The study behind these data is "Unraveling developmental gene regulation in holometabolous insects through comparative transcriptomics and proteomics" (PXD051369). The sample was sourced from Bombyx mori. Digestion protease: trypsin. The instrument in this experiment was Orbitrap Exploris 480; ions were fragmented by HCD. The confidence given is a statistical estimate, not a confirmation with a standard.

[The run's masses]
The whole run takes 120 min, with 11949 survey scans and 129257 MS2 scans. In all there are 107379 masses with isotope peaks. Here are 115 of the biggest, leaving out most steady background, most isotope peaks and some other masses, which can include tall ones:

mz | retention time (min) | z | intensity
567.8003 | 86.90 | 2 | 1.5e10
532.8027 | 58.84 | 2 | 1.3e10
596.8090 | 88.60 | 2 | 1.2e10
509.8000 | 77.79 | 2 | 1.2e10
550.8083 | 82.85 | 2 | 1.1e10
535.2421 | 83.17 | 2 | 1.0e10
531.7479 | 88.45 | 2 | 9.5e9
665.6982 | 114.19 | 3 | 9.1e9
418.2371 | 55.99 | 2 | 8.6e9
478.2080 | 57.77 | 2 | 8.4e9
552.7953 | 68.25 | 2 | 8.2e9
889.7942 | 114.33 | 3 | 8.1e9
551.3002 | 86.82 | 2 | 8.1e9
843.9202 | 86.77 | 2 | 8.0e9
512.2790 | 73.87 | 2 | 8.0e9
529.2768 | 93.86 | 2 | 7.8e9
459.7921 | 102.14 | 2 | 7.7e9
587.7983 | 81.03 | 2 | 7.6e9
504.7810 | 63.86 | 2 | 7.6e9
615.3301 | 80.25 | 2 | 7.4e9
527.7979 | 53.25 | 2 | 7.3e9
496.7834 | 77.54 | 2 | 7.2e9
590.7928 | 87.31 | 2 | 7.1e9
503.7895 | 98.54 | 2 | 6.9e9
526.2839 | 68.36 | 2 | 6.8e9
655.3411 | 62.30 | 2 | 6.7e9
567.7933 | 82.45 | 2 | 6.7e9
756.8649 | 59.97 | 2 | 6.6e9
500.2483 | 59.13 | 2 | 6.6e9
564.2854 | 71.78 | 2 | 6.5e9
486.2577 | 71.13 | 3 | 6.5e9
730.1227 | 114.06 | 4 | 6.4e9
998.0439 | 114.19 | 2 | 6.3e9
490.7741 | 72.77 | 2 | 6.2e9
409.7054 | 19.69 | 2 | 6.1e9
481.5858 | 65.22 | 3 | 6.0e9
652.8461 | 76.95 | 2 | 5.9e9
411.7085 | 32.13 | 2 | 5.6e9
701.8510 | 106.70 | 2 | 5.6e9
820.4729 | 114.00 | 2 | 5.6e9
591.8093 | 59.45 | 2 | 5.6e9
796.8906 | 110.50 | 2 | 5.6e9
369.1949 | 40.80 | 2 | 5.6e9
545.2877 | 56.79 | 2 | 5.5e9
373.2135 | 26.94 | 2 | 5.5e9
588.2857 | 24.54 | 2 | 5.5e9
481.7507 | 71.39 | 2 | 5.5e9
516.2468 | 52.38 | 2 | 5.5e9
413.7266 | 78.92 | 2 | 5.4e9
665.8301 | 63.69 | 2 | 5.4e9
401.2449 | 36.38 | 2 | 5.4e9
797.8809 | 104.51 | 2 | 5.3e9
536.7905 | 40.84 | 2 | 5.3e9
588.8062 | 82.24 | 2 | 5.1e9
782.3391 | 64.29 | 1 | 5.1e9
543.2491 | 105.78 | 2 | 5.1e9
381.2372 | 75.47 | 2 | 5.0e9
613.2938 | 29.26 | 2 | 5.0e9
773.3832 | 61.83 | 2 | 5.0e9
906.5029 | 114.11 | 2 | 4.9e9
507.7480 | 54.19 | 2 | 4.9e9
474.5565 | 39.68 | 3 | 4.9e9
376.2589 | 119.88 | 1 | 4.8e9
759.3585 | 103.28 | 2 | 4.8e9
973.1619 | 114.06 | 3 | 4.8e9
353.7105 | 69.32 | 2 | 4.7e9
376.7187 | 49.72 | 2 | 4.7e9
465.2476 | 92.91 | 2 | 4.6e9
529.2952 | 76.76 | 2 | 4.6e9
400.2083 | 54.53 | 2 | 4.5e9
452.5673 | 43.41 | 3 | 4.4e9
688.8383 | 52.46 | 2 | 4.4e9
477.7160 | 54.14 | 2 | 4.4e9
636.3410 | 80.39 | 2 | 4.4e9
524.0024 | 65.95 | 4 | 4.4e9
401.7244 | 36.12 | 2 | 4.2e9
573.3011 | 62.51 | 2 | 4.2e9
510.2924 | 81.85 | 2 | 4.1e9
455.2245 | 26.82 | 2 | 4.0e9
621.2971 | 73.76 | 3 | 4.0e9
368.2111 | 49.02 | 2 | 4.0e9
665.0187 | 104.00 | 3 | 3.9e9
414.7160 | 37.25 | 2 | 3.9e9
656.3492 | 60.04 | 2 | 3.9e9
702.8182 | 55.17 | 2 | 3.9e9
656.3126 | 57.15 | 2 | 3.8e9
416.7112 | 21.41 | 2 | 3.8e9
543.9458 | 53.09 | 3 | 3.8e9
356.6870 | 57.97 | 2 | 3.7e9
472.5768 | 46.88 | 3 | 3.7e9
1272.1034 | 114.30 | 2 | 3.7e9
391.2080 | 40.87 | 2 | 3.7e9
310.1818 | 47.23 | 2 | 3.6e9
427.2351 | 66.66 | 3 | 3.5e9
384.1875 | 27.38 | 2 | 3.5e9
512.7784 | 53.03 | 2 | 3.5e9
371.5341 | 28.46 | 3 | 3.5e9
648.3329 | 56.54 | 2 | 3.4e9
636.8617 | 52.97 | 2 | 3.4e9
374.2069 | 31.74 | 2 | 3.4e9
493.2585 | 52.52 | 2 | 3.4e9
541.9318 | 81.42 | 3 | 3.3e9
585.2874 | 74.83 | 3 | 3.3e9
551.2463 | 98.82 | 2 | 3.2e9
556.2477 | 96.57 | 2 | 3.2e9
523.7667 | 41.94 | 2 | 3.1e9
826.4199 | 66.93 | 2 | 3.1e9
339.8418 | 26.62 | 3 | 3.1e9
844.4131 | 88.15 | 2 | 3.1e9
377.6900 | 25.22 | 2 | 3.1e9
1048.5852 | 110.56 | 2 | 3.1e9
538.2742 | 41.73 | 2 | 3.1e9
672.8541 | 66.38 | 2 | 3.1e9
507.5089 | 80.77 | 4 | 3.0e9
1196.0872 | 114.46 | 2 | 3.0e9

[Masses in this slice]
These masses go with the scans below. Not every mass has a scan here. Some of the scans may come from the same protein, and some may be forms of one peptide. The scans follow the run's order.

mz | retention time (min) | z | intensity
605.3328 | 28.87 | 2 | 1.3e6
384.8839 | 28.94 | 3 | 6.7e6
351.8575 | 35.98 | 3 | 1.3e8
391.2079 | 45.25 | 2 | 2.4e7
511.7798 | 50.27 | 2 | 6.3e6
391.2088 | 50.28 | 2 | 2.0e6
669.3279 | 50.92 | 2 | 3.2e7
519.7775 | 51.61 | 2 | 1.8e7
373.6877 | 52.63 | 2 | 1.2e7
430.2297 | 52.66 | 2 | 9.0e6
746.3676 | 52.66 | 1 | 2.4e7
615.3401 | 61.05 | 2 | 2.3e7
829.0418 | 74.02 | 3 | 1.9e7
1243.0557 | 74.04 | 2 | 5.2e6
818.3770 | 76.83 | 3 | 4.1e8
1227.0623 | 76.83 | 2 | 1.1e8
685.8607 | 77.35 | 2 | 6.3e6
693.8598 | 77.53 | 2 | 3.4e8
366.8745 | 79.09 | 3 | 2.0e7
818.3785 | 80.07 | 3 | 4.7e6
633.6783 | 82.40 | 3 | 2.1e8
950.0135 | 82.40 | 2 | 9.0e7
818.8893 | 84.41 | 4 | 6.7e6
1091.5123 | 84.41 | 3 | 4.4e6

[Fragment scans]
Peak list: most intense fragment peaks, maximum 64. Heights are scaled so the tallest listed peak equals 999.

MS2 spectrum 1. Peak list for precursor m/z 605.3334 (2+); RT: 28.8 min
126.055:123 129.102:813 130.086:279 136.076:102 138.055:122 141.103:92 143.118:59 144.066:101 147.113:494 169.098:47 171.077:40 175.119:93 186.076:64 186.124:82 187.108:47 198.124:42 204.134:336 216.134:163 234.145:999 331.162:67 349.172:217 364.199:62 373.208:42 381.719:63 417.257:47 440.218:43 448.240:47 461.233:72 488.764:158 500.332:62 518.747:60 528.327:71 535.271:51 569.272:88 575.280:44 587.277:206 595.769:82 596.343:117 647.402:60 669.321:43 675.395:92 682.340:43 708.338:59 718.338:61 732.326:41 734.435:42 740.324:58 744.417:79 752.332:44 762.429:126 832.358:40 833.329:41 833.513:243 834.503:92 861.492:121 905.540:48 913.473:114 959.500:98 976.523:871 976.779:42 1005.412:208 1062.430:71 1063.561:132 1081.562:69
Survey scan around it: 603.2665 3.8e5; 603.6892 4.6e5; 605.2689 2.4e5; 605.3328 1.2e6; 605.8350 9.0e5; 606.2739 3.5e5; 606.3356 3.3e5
Peak assignments:
y1 147.113
y2 234.145
y3 349.172
y4 448.240
y5 535.271
y6 682.340
b4 528.327
b5 675.395
b6 762.429
b6++ 381.719
b7 861.492
b8 976.523
b8++ 488.764
b9 1063.561
y1-H2O 129.102
y1-NH3 130.086
y2-H2O 216.134
y3-H2O 331.162
b6-H2O 744.417
b8-NH3 959.500
a4 500.332
a5 647.402
a6 734.435
internal SV-H2O 169.098
internal SV 187.108
Possible peptides:
1) RSK[+57.0215]VFSVDSK, 70%
2) something else, 30%

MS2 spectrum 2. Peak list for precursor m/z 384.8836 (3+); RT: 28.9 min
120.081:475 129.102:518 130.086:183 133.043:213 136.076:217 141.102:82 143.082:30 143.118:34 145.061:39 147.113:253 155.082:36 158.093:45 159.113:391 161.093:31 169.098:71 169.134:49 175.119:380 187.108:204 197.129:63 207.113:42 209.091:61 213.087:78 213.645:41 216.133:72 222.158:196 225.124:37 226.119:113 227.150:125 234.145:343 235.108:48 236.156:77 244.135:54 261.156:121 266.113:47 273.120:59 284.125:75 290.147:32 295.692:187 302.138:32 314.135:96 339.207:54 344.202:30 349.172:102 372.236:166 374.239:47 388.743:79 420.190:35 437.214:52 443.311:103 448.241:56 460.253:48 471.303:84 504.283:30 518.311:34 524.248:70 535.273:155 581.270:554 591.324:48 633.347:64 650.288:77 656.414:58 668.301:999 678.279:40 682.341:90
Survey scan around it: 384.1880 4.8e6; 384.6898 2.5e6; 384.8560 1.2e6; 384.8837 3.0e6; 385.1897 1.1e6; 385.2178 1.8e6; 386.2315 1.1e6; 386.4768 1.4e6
Peak assignments:
y1 147.113
y2 234.145
y3 349.172
y4 448.241
y5 535.273
y6 682.341
b3 372.236
b4 471.303
b4++ 236.156
b8++ 460.253
y1-H2O 129.102
y1-NH3 130.086
y2-H2O 216.133
b4-H2O++ 227.150
b6-H2O++ 344.202
a4 443.311
immonium F 120.081
Possible peptides:
1) RSKVFSVDSK, 99%
Likely interfering peptide: VSGSFDR (2+, m/z 384.19): y1 175.119, b2 187.108, y2 290.147, y3 437.214, y4 524.248, y5 581.270, y6 668.301

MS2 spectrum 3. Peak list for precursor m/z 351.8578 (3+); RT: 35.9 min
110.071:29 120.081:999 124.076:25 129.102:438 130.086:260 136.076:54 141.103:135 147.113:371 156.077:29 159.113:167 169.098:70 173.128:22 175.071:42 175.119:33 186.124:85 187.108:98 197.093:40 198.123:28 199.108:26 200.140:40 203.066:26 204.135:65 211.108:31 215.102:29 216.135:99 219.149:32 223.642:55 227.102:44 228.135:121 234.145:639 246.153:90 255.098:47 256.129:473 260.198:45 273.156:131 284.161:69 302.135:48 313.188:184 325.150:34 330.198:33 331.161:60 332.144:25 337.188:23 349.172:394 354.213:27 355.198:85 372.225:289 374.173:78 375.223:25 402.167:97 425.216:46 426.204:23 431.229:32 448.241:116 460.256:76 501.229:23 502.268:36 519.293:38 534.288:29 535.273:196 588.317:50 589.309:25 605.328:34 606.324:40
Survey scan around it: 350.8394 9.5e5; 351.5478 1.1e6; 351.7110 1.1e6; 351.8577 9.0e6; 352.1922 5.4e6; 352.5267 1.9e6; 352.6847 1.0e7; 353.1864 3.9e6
Compared with scan 2, this peptide measures about 99.08 Da lighter. Recurring here: that scan's y1, y2, y3, y4 and y5. Shifted by that mass: scan 2's b3 to 273.156 (b2 here), b4 to 372.225 (b3 here).
Peak assignments:
y1 147.113
y2 234.145
y3 349.172
y4 448.241
y5 535.273
b2 273.156
b3 372.225
b4 519.293
b5 606.324
y1-H2O 129.102
y1-NH3 130.086
y2-H2O 216.135
y3-H2O 331.161
y3-NH3 332.144
b2-NH3 256.129
b3-H2O 354.213
b3-NH3 355.198
b4-NH3 502.268
b5-H2O 588.317
internal SV-CO 159.113
internal SV-H2O 169.098
internal DS-CO 175.071
internal SV 187.108
internal DS 203.066
internal VD 215.102
internal SVD 302.135
immonium F 120.081
Possible peptides:
1) SK[+57.0215]VFSVDSK, 65%
2) [+57.0215]-SKVFSVDSK, 10%
3) something else, 25%
Localization is not certain.

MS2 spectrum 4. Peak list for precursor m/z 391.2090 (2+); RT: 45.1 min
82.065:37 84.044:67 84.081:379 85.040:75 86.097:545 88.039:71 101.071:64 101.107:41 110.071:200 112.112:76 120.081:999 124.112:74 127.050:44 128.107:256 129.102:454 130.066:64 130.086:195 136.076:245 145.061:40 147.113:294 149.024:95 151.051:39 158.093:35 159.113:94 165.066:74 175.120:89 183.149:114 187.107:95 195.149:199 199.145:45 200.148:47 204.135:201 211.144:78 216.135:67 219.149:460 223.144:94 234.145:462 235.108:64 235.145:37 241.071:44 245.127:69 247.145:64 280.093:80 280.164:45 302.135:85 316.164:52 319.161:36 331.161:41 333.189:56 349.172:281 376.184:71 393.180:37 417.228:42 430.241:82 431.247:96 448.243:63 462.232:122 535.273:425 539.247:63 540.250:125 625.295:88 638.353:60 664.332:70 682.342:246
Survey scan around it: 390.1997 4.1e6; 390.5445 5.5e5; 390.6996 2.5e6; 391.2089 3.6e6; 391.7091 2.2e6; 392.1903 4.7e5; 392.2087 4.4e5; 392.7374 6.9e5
Compared with scan 2, the neutral mass is about 371.23 Da lighter. The peaks in common include scan 2's y1, y2, y3, y4, y5 and y6.
Peak assignments:
y1 147.113
y2 234.145
y3 349.172
y4 448.243
y5 535.273
y6 682.342
b2 247.145
y1-H2O 129.102
y1-NH3 130.086
y2-H2O 216.135
y3-H2O 331.161
y6-H2O 664.332
b3-H2O 316.164
a2 219.149
internal SV-CO 159.113
internal SV 187.107
internal FS 235.108
internal SVD 302.135
immonium K-NH3 84.081
immonium D 88.039
immonium K 101.107
immonium F 120.081
Possible peptides:
1) VFSVDSK, 99%

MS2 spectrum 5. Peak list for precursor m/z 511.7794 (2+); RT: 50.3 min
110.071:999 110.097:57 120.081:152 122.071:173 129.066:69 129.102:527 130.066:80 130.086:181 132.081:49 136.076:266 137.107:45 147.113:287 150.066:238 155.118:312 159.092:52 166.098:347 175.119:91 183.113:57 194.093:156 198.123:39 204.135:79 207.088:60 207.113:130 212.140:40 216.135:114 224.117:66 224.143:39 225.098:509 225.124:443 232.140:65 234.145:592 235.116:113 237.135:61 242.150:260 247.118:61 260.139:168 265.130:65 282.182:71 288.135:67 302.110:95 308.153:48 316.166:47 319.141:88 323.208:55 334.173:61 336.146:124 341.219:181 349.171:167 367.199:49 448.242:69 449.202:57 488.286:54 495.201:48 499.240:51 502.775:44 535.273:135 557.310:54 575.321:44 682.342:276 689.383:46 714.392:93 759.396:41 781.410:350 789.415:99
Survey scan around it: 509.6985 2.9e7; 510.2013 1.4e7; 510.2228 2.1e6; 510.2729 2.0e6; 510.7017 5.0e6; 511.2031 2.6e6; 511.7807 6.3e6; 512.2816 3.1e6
Relative to scan 2, the neutral mass is about 130.08 Da lighter. Shared peaks include that scan's y1, y2, y3, y4, y5 and y6. Moved by the same mass: that scan's b3 to 242.150 (b2 here), b4 to 341.219 (b3 here).
Peak assignments:
y1 147.113
y2 234.145
y3 349.171
y4 448.242
y5 535.273
y6 682.342
y7 781.410
b2 242.150
b3 341.219
b4 488.286
b5 575.321
b7 789.415
y1-H2O 129.102
y1-NH3 130.086
y2-H2O 216.135
b2-H2O 224.143
b2-NH3 225.124
b3-H2O 323.208
b5-H2O 557.310
parent-H2O++ 502.775
internal FSVD 449.202
immonium F 120.081
Possible peptides:
1) [+26.0157]-SKVFSVDSK, 85%
2) something else, 15%

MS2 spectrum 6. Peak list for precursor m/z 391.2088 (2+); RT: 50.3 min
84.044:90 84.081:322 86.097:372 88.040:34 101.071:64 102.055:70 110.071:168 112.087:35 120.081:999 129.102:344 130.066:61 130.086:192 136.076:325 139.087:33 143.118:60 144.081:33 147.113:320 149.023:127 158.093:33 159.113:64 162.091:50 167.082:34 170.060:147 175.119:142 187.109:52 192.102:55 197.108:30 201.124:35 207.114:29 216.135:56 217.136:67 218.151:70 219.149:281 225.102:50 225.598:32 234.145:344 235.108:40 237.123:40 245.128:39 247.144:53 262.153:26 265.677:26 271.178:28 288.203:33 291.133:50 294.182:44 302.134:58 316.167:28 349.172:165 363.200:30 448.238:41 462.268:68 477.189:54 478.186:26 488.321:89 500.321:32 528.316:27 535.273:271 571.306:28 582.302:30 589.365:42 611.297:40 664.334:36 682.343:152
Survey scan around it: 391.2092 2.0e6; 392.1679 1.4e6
Same precursor as scan 4, but 5 min later. Recurring here: that scan's b2, y1, y2, y3, y4, y5 and y6.
Peak assignments:
y1 147.113
y2 234.145
y3 349.172
y4 448.238
y5 535.273
y6 682.343
b2 247.144
y1-H2O 129.102
y1-NH3 130.086
y2-H2O 216.135
y6-H2O 664.334
b3-H2O 316.167
a2 219.149
internal SV-CO 159.113
internal SV 187.109
internal FS-CO 207.114
internal FS 235.108
internal SVD 302.134
immonium K-NH3 84.081
immonium D 88.040
immonium F 120.081
Possible peptides:
1) VFSVDSK, 99%

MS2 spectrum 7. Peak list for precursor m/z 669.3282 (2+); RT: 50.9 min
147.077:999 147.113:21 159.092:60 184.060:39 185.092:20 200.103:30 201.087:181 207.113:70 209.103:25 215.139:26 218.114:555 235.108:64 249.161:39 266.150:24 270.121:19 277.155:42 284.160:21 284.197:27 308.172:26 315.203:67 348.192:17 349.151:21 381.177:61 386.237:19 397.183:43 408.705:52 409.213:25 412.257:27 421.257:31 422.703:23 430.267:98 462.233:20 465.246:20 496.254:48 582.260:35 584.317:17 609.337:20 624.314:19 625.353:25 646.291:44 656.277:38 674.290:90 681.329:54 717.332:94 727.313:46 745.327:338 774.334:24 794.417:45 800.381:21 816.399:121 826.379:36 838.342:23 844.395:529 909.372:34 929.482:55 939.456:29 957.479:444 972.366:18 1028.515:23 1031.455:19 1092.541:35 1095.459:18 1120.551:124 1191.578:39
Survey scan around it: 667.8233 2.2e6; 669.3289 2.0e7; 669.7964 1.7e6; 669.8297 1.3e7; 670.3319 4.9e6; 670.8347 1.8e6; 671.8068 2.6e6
Peak assignments:
y1 147.077
y2 218.114
y3 381.177
b3 349.151
b6 674.290
b7 745.327
b8 844.395
b8++ 422.703
b9 957.479
b10 1120.551
b11 1191.578
y2-H2O 200.103
y2-NH3 201.087
b6-H2O 656.277
b7-H2O 727.313
b8-H2O 826.379
a6 646.291
a7 717.332
a8 816.399
a9 929.482
a10 1092.541
internal YA-CO 207.113
internal HA 209.103
internal YA 235.108
internal IY-CO 249.161
internal IY 277.155
internal AVI 284.197
internal HAV 308.172
internal IYA 348.192
internal STHA 397.183
internal HAVI 421.257
Possible peptides:
1) YGQSTHAVIYAQ, 98%

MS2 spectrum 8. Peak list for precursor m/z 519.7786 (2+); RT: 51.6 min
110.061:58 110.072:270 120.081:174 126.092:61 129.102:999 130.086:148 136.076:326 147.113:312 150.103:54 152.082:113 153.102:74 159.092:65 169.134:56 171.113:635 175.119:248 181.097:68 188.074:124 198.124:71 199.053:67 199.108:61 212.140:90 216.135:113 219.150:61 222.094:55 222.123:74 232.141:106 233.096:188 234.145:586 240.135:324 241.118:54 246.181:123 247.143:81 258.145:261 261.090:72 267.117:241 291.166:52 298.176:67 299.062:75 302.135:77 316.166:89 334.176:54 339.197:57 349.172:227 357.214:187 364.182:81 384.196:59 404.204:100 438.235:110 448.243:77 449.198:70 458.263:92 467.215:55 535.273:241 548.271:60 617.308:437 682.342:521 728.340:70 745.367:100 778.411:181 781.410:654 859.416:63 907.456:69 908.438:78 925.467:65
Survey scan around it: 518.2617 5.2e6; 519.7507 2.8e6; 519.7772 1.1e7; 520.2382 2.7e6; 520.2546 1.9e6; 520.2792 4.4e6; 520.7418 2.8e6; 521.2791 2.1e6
Compared with scan 5, the neutral mass is about 16.00 Da heavier. Recurring here: that scan's y1, y2, y3, y4, y5, y6 and y7. Shifted by that mass: that scan's b2 to 258.145, b3 to 357.214.
Peak assignments:
y1 147.113
y2 234.145
y3 349.172
y4 448.243
y5 535.273
y6 682.342
y7 781.410
b2 258.145
b3 357.214
y1-H2O 129.102
y1-NH3 130.086
y2-H2O 216.135
b2-H2O 240.135
b2-NH3 241.118
internal SVD 302.135
internal VFS-H2O 316.166
internal VFS 334.176
immonium F 120.081
Possible peptides:
1) [+42.0106]-SKVFSVDSK, 85%
2) SK[+42.0106]VFSVDSK, 5%
Localization is not certain.

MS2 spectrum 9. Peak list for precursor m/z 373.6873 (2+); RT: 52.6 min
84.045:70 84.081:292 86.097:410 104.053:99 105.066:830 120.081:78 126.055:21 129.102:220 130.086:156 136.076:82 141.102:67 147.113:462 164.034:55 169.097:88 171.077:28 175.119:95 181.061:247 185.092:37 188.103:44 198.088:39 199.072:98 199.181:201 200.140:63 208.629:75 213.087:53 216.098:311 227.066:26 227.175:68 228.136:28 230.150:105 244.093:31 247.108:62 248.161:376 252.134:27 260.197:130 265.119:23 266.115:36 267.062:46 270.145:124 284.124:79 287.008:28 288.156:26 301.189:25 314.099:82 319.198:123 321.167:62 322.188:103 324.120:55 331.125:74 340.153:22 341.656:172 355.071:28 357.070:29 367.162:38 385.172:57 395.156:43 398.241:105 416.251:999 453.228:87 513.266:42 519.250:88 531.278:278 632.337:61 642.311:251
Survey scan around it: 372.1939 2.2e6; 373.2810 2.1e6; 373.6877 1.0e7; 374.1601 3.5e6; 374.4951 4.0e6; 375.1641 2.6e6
Peak assignments:
y1 147.113
y2 248.161
y3 319.198
y4 416.251
y4++ 208.629
y5 531.278
b2 216.098
b3 331.125
y1-H2O 129.102
y1-NH3 130.086
y2-H2O 230.150
y3-H2O 301.189
y4-H2O 398.241
y5-H2O 513.266
y6-NH3 642.311
y6-H2O++ 321.167
b2-H2O 198.088
b2-NH3 199.072
b3-NH3 314.099
a2 188.103
internal PA-CO 141.102
internal PA 169.097
internal DP-CO 185.092
internal DP 213.087
internal QD 244.093
internal PAT-H2O 252.134
internal PAT 270.145
internal DPA 284.124
internal DPAT 385.172
immonium Q-NH3 84.045
immonium K-NH3 84.081
Possible peptides:
1) SQDPATK, 99%

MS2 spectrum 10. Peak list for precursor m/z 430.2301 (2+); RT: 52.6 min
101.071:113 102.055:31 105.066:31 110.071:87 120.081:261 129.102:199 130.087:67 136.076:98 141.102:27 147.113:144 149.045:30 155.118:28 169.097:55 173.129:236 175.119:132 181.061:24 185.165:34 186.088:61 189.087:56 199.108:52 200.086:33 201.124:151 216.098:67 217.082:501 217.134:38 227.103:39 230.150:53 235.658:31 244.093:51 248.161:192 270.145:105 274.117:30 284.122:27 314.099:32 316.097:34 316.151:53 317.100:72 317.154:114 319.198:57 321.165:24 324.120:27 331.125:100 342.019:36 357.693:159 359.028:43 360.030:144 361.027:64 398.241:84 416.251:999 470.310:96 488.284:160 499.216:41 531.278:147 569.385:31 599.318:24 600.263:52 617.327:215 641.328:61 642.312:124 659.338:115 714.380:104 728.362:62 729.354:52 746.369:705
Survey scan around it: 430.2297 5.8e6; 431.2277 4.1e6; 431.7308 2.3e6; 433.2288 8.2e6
Relative to scan 9, the neutral mass is about 113.09 Da heavier. Recurring here: that scan's y1, y2, y3, y4 and y5.
Peak assignments:
y1 147.113
y2 248.161
y3 319.198
y4 416.251
y5 531.278
y6 659.338
y7 746.369
b2 201.124
y1-H2O 129.102
y1-NH3 130.087
y2-H2O 230.150
y4-H2O 398.241
y6-H2O 641.328
y6-NH3 642.312
y6-H2O++ 321.165
y7-H2O 728.362
a2 173.129
internal PA-CO 141.102
internal PA 169.097
internal SQ 216.098
internal QD 244.093
internal PAT 270.145
internal DPA 284.122
internal SQD 331.125
immonium Q 101.071
Possible peptides:
1) ISQDPATK, 99%

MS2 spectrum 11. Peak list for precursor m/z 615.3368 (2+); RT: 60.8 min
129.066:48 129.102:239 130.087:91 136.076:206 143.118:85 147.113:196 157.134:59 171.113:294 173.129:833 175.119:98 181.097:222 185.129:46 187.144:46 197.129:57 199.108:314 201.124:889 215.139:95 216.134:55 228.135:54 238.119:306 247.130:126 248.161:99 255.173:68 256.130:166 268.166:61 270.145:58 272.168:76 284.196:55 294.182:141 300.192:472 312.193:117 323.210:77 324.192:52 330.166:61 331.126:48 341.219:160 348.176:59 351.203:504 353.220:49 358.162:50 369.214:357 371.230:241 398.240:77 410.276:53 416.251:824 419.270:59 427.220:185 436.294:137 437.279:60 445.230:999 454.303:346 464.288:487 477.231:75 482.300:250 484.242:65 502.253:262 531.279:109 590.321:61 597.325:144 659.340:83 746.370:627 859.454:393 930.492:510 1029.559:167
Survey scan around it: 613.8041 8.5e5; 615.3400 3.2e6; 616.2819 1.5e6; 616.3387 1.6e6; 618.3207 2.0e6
Relative to scan 10, this peptide measures about 370.21 Da heavier. The peaks in common include scan 10's y1, y2, y4, y5, y6 and y7.
Peak assignments:
y1 147.113
y2 248.161
y4 416.251
y5 531.279
y6 659.340
y7 746.370
y8 859.454
y9 930.492
y10 1029.559
b2 201.124
b3 300.192
b4 371.230
y1-H2O 129.102
y1-NH3 130.087
y4-H2O 398.240
b4-H2O 353.220
a2 173.129
internal VA-CO 143.118
internal AI-CO 157.134
internal VA 171.113
internal AI 185.129
internal PAT 270.145
internal LVA 284.196
internal SQD 331.126
Possible peptides:
1) SLVAISQDPATK, 90%

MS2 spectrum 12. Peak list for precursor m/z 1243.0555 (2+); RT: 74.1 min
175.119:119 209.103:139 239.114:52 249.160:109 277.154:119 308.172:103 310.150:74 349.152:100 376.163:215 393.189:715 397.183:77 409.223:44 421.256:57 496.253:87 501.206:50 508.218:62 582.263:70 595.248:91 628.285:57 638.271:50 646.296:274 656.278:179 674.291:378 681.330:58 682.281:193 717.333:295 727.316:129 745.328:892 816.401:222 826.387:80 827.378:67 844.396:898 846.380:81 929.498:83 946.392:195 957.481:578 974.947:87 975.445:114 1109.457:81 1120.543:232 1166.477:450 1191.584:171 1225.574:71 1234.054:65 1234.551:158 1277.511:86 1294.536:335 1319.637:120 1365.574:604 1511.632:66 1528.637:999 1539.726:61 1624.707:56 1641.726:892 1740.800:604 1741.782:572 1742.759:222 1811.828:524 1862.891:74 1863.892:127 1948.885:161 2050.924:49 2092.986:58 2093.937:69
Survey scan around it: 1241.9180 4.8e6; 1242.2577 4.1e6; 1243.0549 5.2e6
Relative to scan 7, this peptide measures about 1147.45 Da heavier. Shared peaks include that scan's b3, b6, b7, b8, b9, b10 and b11. Shifted by that mass: scan 7's y1 to 1294.536 (y10 here), y2 to 1365.574 (y11 here), y3 to 1528.637 (y12 here).
Peak assignments:
y1 175.119
y2 393.189
y3 508.218
y4 595.248
y5 682.281
y7 946.392
y8 1109.457
y9 1166.477
y10 1294.536
y11 1365.574
y12 1528.637
y13 1641.726
y14 1740.800
y15 1811.828
y16 1948.885
y16++ 974.947
b3 349.152
b6 674.291
b7 745.328
b8 844.396
b9 957.481
b10 1120.543
b11 1191.584
b12 1319.637
b14 1539.726
y2-NH3 376.163
y10-NH3 1277.511
y13-NH3 1624.707
b6-H2O 656.278
b7-H2O 727.316
b8-H2O 826.387
a6 646.296
a7 717.333
a8 816.401
parent-H2O++ 1234.054
parent-NH3++ 1234.551
internal HA 209.103
internal TH 239.114
internal IY-CO 249.160
internal IY 277.154
internal HAV 308.172
internal THA 310.150
internal STHA 397.183
internal THAV 409.223
internal HAVI 421.256
y16++ 13C 975.445
Possible peptides:
1) YGQSTHAVIYAQGYTYSSDW[+31.9898]R, 90%

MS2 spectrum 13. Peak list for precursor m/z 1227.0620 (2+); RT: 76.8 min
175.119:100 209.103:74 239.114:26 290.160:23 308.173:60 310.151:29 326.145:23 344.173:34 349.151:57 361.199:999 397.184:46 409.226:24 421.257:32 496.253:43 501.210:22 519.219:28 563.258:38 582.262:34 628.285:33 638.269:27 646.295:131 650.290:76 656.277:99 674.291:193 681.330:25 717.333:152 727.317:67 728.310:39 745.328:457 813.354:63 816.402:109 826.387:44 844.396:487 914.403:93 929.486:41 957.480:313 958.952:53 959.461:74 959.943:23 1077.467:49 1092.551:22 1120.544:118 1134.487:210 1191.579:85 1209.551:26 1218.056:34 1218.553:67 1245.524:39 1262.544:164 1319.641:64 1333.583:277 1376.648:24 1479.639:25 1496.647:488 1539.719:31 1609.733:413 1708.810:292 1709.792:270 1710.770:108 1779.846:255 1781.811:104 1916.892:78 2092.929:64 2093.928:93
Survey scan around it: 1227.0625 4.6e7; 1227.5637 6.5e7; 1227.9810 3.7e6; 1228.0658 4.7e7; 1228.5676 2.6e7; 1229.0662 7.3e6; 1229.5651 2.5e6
Against scan 12, the neutral mass is about 31.99 Da lighter. Recurring here: scan 12's b7, b8, b9, b10, b11, b12, b14 and y1. Shifted by that mass: scan 12's y2 to 361.199, y4 to 563.258, y5 to 650.290, y7 to 914.403, y8 to 1077.467.
Peak assignments:
y1 175.119
y2 361.199
y4 563.258
y5 650.290
y6 813.354
y7 914.403
y8 1077.467
y9 1134.487
y10 1262.544
y11 1333.583
y12 1496.647
y13 1609.733
y14 1708.810
y15 1779.846
y16 1916.892
y16++ 958.952
b3 349.151
b6 674.291
b7 745.328
b8 844.396
b9 957.480
b10 1120.544
b11 1191.579
b12 1319.641
b14 1539.719
b19 2092.929
y2-NH3 344.173
y10-NH3 1245.524
b5-H2O 519.219
b6-H2O 656.277
b7-H2O 727.317
b8-H2O 826.387
a6 646.295
a7 717.333
a8 816.402
a9 929.486
a10 1092.551
parent-H2O++ 1218.056
parent-NH3++ 1218.553
internal HA 209.103
internal TH 239.114
internal HAV 308.173
internal THA 310.151
internal STH 326.145
internal STHA 397.184
internal HAVI 421.257
y16++ 13C 959.461
b19 13C 2093.928
Possible peptides:
1) YGQSTHAVIYAQGYTYSSDWR, 99%

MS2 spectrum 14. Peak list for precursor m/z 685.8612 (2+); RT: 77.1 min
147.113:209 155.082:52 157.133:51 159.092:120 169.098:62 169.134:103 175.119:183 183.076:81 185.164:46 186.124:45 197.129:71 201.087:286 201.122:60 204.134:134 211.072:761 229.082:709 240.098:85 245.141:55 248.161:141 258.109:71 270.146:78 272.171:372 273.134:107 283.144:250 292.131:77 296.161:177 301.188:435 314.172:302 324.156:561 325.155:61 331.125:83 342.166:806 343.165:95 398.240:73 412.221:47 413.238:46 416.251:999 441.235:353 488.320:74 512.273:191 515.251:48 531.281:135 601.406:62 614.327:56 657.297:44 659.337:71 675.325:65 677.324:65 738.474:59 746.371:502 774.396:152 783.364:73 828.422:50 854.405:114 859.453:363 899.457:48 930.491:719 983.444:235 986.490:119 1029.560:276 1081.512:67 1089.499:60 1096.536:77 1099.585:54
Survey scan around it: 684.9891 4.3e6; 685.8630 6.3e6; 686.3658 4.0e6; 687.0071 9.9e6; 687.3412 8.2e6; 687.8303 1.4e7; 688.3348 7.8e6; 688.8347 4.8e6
Relative to scan 11, this peptide measures about 141.05 Da heavier. Recurring here: scan 11's y2, y4, y5, y6, y7, y8, y9 and y10. Moved by the same mass: that scan's b2 to 342.166 (b3 here), b3 to 441.235 (b4 here), b4 to 512.273 (b5 here).
Peak assignments:
y1 147.113
y2 248.161
y4 416.251
y5 531.281
y6 659.337
y7 746.371
y8 859.453
y9 930.491
y10 1029.560
b2 229.082
b3 342.166
b4 441.235
b5 512.273
y3-H2O 301.188
y4-H2O 398.240
b2-H2O 211.072
b3-H2O 324.156
a2 201.087
a3 314.172
a4 413.238
internal PA 169.098
internal SL 201.122
internal PAT 270.146
internal SQD 331.125
Possible peptides:
1) [+26.0157]-DSLVAISQDPATK, 90%

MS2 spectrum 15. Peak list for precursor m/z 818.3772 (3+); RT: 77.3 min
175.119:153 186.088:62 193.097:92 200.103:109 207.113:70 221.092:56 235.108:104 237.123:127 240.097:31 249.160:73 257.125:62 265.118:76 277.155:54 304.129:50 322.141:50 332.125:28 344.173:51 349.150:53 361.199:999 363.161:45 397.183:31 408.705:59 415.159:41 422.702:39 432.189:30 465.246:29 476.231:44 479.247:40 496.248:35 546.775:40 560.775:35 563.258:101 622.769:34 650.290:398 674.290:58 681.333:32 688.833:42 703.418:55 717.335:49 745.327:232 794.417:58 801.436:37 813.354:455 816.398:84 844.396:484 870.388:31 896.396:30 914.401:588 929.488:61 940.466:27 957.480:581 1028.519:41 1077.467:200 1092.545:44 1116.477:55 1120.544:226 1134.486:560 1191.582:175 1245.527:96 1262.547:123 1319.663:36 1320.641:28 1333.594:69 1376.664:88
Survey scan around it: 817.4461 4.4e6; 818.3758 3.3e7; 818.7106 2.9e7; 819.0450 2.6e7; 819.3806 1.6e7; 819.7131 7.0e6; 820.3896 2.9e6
Same neutral mass as scan 13, at another charge and at about the same time. Shared peaks include that scan's y4, y5, y6, y7, y8, y9, y10 and y11.
Peak assignments:
y1 175.119
y2 361.199
y3 476.231
y4 563.258
y5 650.290
y6 813.354
y7 914.401
y8 1077.467
y9 1134.486
y10 1262.547
y11 1333.594
b2 221.092
b3 349.150
b6 674.290
b7 745.327
b8 844.396
b8++ 422.702
b9 957.480
b9++ 479.247
b10 1120.544
b10++ 560.775
b11 1191.582
b13 1376.664
b13++ 688.833
y2-NH3 344.173
y7-H2O 896.396
y9-H2O 1116.477
y10-NH3 1245.527
y10-H2O++ 622.769
b3-NH3 332.125
a2 193.097
a7 717.335
a8 816.398
a9 929.488
a10 1092.545
internal GQ 186.088
internal AQ 200.103
internal YA-CO 207.113
internal YA 235.108
internal YT-CO 237.123
internal IY-CO 249.160
internal AQG 257.125
internal YT 265.118
internal IY 277.155
internal GYT-H2O 304.129
internal GYT 322.141
internal STHA 397.183
Possible peptides:
1) YGQSTHAVIYAQGYTYSSDWR, 99%

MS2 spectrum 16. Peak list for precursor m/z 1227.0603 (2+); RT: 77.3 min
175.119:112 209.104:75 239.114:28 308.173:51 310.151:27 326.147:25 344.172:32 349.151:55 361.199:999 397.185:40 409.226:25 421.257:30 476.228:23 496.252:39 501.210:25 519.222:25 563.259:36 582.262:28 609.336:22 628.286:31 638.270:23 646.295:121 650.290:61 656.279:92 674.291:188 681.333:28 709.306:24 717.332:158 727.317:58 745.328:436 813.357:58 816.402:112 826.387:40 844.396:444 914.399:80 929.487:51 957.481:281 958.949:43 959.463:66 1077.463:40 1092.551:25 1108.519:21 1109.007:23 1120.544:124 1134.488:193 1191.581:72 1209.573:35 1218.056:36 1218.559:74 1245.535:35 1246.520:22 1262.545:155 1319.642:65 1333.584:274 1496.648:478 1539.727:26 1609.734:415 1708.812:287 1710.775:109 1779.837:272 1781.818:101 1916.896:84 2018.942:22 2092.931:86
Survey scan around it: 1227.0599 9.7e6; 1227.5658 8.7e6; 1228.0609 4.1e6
The same precursor as scan 13. The peaks in common include scan 13's y10, y11, y12, y13, y14, y15, y16 and y16++.
Peak assignments:
y1 175.119
y2 361.199
y3 476.228
y4 563.259
y5 650.290
y6 813.357
y7 914.399
y8 1077.463
y9 1134.488
y10 1262.545
y11 1333.584
y12 1496.648
y13 1609.734
y14 1708.812
y15 1779.837
y16 1916.896
y16++ 958.949
b3 349.151
b6 674.291
b7 745.328
b8 844.396
b9 957.481
b10 1120.544
b11 1191.581
b12 1319.642
b14 1539.727
b19 2092.931
y2-NH3 344.172
b5-H2O 519.222
b6-H2O 656.279
b7-H2O 727.317
b8-H2O 826.387
a6 646.295
a7 717.332
a8 816.402
a9 929.487
a10 1092.551
parent-H2O++ 1218.056
parent-NH3++ 1218.559
internal HA 209.104
internal TH 239.114
internal HAV 308.173
internal THA 310.151
internal STH 326.147
internal STHA 397.185
internal HAVI 421.257
Possible peptides:
1) YGQSTHAVIYAQGYTYSSDWR, 99%

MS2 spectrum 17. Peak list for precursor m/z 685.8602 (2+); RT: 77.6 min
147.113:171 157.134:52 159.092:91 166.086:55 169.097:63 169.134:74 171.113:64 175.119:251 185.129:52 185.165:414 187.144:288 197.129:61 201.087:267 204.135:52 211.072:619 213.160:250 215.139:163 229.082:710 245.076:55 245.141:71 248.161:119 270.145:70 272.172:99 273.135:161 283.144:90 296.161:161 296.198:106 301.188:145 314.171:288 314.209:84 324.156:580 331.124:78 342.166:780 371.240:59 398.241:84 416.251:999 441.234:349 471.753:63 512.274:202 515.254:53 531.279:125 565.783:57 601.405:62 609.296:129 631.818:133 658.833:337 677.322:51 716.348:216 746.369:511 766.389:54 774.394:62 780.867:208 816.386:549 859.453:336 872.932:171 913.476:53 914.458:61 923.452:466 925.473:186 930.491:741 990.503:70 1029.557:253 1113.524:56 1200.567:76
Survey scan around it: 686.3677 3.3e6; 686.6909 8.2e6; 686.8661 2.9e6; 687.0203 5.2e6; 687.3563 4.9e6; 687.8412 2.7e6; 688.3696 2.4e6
The same precursor as scan 14. The peaks in common include scan 14's y1, y2, y4, y5, y7, y8, y9 and y10.
Peak assignments:
y1 147.113
y2 248.161
y4 416.251
y5 531.279
y7 746.369
y8 859.453
y9 930.491
y10 1029.557
b2 229.082
b3 342.166
b4 441.234
b5 512.274
y3-H2O 301.188
y4-H2O 398.241
b2-H2O 211.072
b3-H2O 324.156
a2 201.087
a3 314.171
internal AI-CO 157.134
internal PA 169.097
internal VA 171.113
internal AI 185.129
internal LV-CO 185.165
internal LV 213.160
internal PAT 270.145
internal SQD 331.124
Possible peptides:
1) [+26.0157]-DSLVAISQDPATK, 90%

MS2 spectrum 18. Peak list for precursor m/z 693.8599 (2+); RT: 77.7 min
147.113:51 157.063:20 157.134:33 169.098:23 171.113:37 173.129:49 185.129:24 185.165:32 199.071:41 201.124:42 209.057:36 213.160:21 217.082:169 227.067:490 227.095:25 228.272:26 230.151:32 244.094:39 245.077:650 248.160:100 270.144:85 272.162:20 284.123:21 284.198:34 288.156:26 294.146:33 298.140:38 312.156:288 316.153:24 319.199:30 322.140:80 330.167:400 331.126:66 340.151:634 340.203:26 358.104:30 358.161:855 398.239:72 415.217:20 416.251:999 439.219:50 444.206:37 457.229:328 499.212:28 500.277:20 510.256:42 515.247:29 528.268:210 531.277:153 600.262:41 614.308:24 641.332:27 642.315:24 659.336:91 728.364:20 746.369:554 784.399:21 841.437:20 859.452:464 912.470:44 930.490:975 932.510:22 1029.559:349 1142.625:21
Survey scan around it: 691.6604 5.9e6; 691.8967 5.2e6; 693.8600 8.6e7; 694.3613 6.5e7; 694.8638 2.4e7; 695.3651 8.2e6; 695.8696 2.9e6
Relative to scan 14, the neutral mass is about 16.00 Da heavier. Shared peaks include that scan's y2, y4, y5, y6, y7, y8, y9 and y10. Moved by the same mass: that scan's b2 to 245.077, b3 to 358.161, b4 to 457.229, b5 to 528.268.
Peak assignments:
y1 147.113
y2 248.160
y3 319.199
y4 416.251
y5 531.277
y6 659.336
y7 746.369
y8 859.452
y9 930.490
y10 1029.559
b2 245.077
b3 358.161
b4 457.229
b5 528.268
y2-H2O 230.151
y4-H2O 398.239
y6-H2O 641.332
y6-NH3 642.315
y7-H2O 728.364
y8-H2O 841.437
b2-H2O 227.067
b3-H2O 340.151
b4-H2O 439.219
b5-H2O 510.256
a2 217.082
internal AI-CO 157.134
internal PA 169.098
internal VA 171.113
internal SL-CO 173.129
internal AI 185.129
internal LV-CO 185.165
internal SL 201.124
internal LV 213.160
internal QD 244.094
internal PAT 270.144
internal AIS 272.162
internal DPA 284.123
internal LVA 284.198
internal SQD 331.126
internal ISQD 444.206
Possible peptides:
1) [+42.0106]-DSLVAISQDPATK, 80%
2) something else, 20%

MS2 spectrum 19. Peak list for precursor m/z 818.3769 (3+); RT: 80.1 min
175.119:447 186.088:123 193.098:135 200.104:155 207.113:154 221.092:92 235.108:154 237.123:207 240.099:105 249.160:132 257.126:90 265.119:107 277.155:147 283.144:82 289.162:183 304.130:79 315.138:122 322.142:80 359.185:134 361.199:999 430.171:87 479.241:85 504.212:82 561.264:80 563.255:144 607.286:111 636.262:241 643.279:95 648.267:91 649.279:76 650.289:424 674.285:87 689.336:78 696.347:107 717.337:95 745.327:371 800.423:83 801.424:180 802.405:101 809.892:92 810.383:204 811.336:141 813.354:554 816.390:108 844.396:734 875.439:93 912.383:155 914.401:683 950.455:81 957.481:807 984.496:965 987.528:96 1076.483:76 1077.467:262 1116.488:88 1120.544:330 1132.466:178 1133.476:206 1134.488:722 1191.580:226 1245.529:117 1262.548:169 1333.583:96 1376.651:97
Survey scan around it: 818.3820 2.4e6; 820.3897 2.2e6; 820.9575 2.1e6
The same neutral mass as scan 13, in a different charge state, but 3 min later. The peaks in common include that scan's y4, y5, y6, y7, y8, y9, y10 and y11.
Peak assignments:
y1 175.119
y2 361.199
y4 563.255
y5 650.289
y6 813.354
y7 914.401
y8 1077.467
y9 1134.488
y10 1262.548
y11 1333.583
b2 221.092
b6 674.285
b7 745.327
b8 844.396
b9 957.481
b9++ 479.241
b10 1120.544
b11 1191.580
b13 1376.651
y10-NH3 1245.529
a2 193.098
a7 717.337
internal GQ 186.088
internal AQ 200.104
internal YA-CO 207.113
internal YA 235.108
internal YT-CO 237.123
internal IY-CO 249.160
internal AQG 257.126
internal YT 265.119
internal IY 277.155
internal GYT-H2O 304.130
internal GYT 322.142
Possible peptides:
1) YGQSTHAVIYAQGYTYSSDWR, 99%

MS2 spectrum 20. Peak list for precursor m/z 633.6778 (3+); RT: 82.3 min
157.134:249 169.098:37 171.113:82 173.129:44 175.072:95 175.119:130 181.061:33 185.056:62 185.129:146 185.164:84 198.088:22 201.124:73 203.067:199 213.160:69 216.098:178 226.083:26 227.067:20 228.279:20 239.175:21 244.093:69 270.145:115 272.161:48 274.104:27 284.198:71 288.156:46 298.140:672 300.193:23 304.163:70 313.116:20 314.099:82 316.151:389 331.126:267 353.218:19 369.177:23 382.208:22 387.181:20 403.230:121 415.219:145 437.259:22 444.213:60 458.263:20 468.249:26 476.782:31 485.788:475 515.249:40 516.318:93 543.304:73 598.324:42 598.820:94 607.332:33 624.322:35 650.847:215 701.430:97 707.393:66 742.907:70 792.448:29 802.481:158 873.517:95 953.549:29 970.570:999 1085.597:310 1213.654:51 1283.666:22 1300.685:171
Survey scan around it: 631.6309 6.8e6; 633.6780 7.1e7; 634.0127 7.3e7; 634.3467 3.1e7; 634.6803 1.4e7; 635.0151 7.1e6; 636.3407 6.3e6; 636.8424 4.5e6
Peak assignments:
y1 175.119
y2 304.163
y3 403.230
y4 516.318
y5 701.430
y6 802.481
y7 873.517
y7++ 437.259
y8 970.570
y8++ 485.788
y9 1085.597
y9++ 543.304
y10 1213.654
y10++ 607.332
y11 1300.685
y11++ 650.847
y12++ 707.393
y13++ 742.907
y14++ 792.448
b2 203.067
b3 316.151
b4 415.219
y8-NH3 953.549
y8-H2O++ 476.782
y10-H2O++ 598.324
y10-NH3++ 598.820
y11-NH3 1283.666
b2-H2O 185.056
b3-H2O 298.140
b5-H2O 468.249
a2 175.072
a3 288.156
internal AI-CO 157.134
internal PA 169.098
internal VA 171.113
internal SL-CO 173.129
internal AI 185.129
internal LV-CO 185.164
internal SQ-H2O 198.088
internal SL 201.124
internal LV 213.160
internal SQ 216.098
internal QD 244.093
internal PAT 270.145
internal AIS 272.161
internal LVA 284.198
internal SLV 300.193
internal SQD-H2O 313.116
internal SQD 331.126
internal ISQD 444.213
Possible peptides:
1) DSLVAISQDPATK[+57.0215]IVER, 90%

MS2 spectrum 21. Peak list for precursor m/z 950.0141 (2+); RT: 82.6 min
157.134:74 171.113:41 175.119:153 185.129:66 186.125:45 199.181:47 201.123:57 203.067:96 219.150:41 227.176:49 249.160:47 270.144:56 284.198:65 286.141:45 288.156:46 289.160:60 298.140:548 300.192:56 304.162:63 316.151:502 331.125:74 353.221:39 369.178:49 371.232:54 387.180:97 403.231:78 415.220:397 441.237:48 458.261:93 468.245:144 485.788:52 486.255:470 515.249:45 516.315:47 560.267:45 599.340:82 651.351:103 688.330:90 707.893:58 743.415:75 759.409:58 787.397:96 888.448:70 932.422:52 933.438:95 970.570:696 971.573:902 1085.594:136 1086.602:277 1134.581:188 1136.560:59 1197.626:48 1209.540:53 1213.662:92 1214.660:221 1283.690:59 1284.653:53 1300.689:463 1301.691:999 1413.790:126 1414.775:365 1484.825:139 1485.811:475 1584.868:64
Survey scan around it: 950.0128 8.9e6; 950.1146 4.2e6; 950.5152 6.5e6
Same neutral mass as scan 20, at another charge and at about the same time. Shared peaks include scan 20's y2, y3, y4, y8, y8++, y9, y10 and y11.
Peak assignments:
y1 175.119
y2 304.162
y3 403.231
y4 516.315
y8 970.570
y8++ 485.788
y9 1085.594
y10 1213.662
y11 1300.689
b2 203.067
b3 316.151
b4 415.220
b5 486.255
b6 599.340
b3-H2O 298.140
b5-H2O 468.245
a3 288.156
a5 458.261
internal AI-CO 157.134
internal VA 171.113
internal AI 185.129
internal SL 201.123
internal PAT 270.144
internal LVA 284.198
internal SLV 300.192
internal SQD 331.125
internal SLVA 371.232
Possible peptides:
1) DSLVAISQDPATK[+57.0215]IVER, 70%
2) something else, 30%

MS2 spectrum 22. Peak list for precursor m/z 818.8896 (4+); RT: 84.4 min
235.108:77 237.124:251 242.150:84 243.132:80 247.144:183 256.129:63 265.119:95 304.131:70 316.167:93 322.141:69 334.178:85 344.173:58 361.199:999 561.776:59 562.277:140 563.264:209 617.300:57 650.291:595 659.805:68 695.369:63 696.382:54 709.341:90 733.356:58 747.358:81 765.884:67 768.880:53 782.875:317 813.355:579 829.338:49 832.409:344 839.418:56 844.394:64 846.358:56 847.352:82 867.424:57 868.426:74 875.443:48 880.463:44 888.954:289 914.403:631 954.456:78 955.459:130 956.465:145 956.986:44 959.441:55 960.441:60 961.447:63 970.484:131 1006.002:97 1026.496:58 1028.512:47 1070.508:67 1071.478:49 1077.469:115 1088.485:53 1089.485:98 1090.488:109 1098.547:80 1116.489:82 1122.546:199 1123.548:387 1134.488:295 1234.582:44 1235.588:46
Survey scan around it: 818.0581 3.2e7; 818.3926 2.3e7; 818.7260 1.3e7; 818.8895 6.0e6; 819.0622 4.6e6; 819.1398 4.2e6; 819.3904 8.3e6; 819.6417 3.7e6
Peak assignments:
y2 361.199
y4 563.264
y5 650.291
y6 813.355
y7 914.403
y8 1077.469
y9 1134.488
b2 247.144
b3 334.178
b13++ 747.358
b14++ 782.875
b15++ 832.409
b16++ 888.954
b17++ 970.484
b18++ 1006.002
b20++ 1098.547
y2-NH3 344.173
b3-H2O 316.167
b6-H2O 617.300
internal FS 235.108
internal YT-CO 237.124
internal YT 265.119
internal GYT-H2O 304.131
internal GYT 322.141
Possible peptides:
1) VFSVDSK[+57.0215]YGQSTHAVIYAQGYTYSSDWR, 40%
2) VFSVDSKYGQSTH[+57.0215]AVIYAQGYTYSSDWR, 30%
3) something else, 30%
Localization is not certain.

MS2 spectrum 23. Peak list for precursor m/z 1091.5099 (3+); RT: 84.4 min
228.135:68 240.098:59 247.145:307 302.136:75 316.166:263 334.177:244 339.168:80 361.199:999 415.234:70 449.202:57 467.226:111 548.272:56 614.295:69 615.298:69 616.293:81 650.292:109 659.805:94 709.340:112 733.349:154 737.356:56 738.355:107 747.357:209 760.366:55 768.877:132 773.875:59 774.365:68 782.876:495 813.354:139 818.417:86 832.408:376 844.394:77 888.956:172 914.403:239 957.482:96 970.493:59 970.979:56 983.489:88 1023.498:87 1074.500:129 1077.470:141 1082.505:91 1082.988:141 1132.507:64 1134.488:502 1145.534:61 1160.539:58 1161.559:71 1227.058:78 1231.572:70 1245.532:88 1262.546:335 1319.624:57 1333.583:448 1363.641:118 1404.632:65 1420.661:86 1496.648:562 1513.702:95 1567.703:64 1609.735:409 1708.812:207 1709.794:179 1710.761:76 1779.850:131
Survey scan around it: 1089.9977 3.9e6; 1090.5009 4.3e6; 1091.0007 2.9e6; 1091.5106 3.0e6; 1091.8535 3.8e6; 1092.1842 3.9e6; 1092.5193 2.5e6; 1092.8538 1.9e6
Relative to scan 15, the neutral mass is about 819.40 Da heavier. Recurring here: scan 15's y2, y5, y6, y7, y8, y9, y10 and y11. Moved by the same mass, divided by the ion's charge: that scan's b8++ to 832.408 (b15++ here), b9++ to 888.956 (b16++ here), b10++ to 970.493 (b17++ here).
Peak assignments:
y2 361.199
y5 650.292
y6 813.354
y7 914.403
y8 1077.470
y9 1134.488
y10 1262.546
y11 1333.583
y12 1496.648
y13 1609.735
y14 1708.812
y15 1779.850
y20++ 1145.534
y21++ 1227.058
y22++ 1319.624
y24++ 1420.661
y26++ 1513.702
b2 247.145
b3 334.177
b5 548.272
b8 983.489
b13++ 747.357
b14++ 782.876
b15++ 832.408
b16++ 888.956
b17++ 970.493
y10-NH3 1245.532
b3-H2O 316.166
b4-H2O 415.234
b13-H2O++ 738.355
b14-H2O++ 773.875
b14-NH3++ 774.365
internal SVD 302.136
internal FSVD 449.202
Possible peptides:
1) VFSVDSK[+57.0215]YGQSTHAVIYAQGYTYSSDWR, 85%
2) something else, 15%

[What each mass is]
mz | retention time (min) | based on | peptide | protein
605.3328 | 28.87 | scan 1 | RSK[+57.0215]VFSVDSK (uncertain) | VG, if the peptide is right
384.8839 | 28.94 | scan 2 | RSKVFSVDSK | VG
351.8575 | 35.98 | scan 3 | SK[+57.0215]VFSVDSK (uncertain) | VG, if the peptide is right
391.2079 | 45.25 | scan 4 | VFSVDSK | VG
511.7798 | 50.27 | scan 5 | [+26.0157]-SKVFSVDSK | VG
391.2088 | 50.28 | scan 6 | VFSVDSK | VG
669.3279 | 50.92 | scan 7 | YGQSTHAVIYAQ | VG
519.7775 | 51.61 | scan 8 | [+42.0106]-SKVFSVDSK (site uncertain) | VG
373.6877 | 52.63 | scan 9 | SQDPATK | VG
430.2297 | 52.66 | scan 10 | ISQDPATK | VG
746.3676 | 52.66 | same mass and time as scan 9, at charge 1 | SQDPATK | VG
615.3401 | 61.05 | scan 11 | SLVAISQDPATK | VG
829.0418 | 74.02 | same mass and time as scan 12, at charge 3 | YGQSTHAVIYAQGYTYSSDW[+31.9898]R | VG
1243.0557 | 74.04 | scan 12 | YGQSTHAVIYAQGYTYSSDW[+31.9898]R | VG
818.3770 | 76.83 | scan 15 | YGQSTHAVIYAQGYTYSSDWR | VG
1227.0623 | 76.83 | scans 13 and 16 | YGQSTHAVIYAQGYTYSSDWR | VG
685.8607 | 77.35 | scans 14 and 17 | [+26.0157]-DSLVAISQDPATK | VG
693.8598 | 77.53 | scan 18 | [+42.0106]-DSLVAISQDPATK (uncertain) | VG, if the peptide is right
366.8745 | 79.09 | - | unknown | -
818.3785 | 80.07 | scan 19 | YGQSTHAVIYAQGYTYSSDWR | VG
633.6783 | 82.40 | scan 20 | DSLVAISQDPATK[+57.0215]IVER | VG
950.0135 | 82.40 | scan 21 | DSLVAISQDPATK[+57.0215]IVER (uncertain) | VG, if the peptide is right
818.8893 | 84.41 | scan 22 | VFSVDSK[+57.0215]YGQSTHAVIYAQGYTYSSDWR (only a guess) | VG, if the peptide is right
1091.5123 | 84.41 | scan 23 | VFSVDSK[+57.0215]YGQSTHAVIYAQGYTYSSDWR | VG

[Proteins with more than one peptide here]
- Scans 2, 4, 5, 6, 7, 8, 9, 10, 11, 12, 13, 14, 15, 16, 17, 19, 20 and 23: 11 peptides of Vitellogenin (VG, Q27309). These scans cover residues 1059-1106 of its 1782 residues. Scans 1, 3, 18, 21 and 22 may belong here too.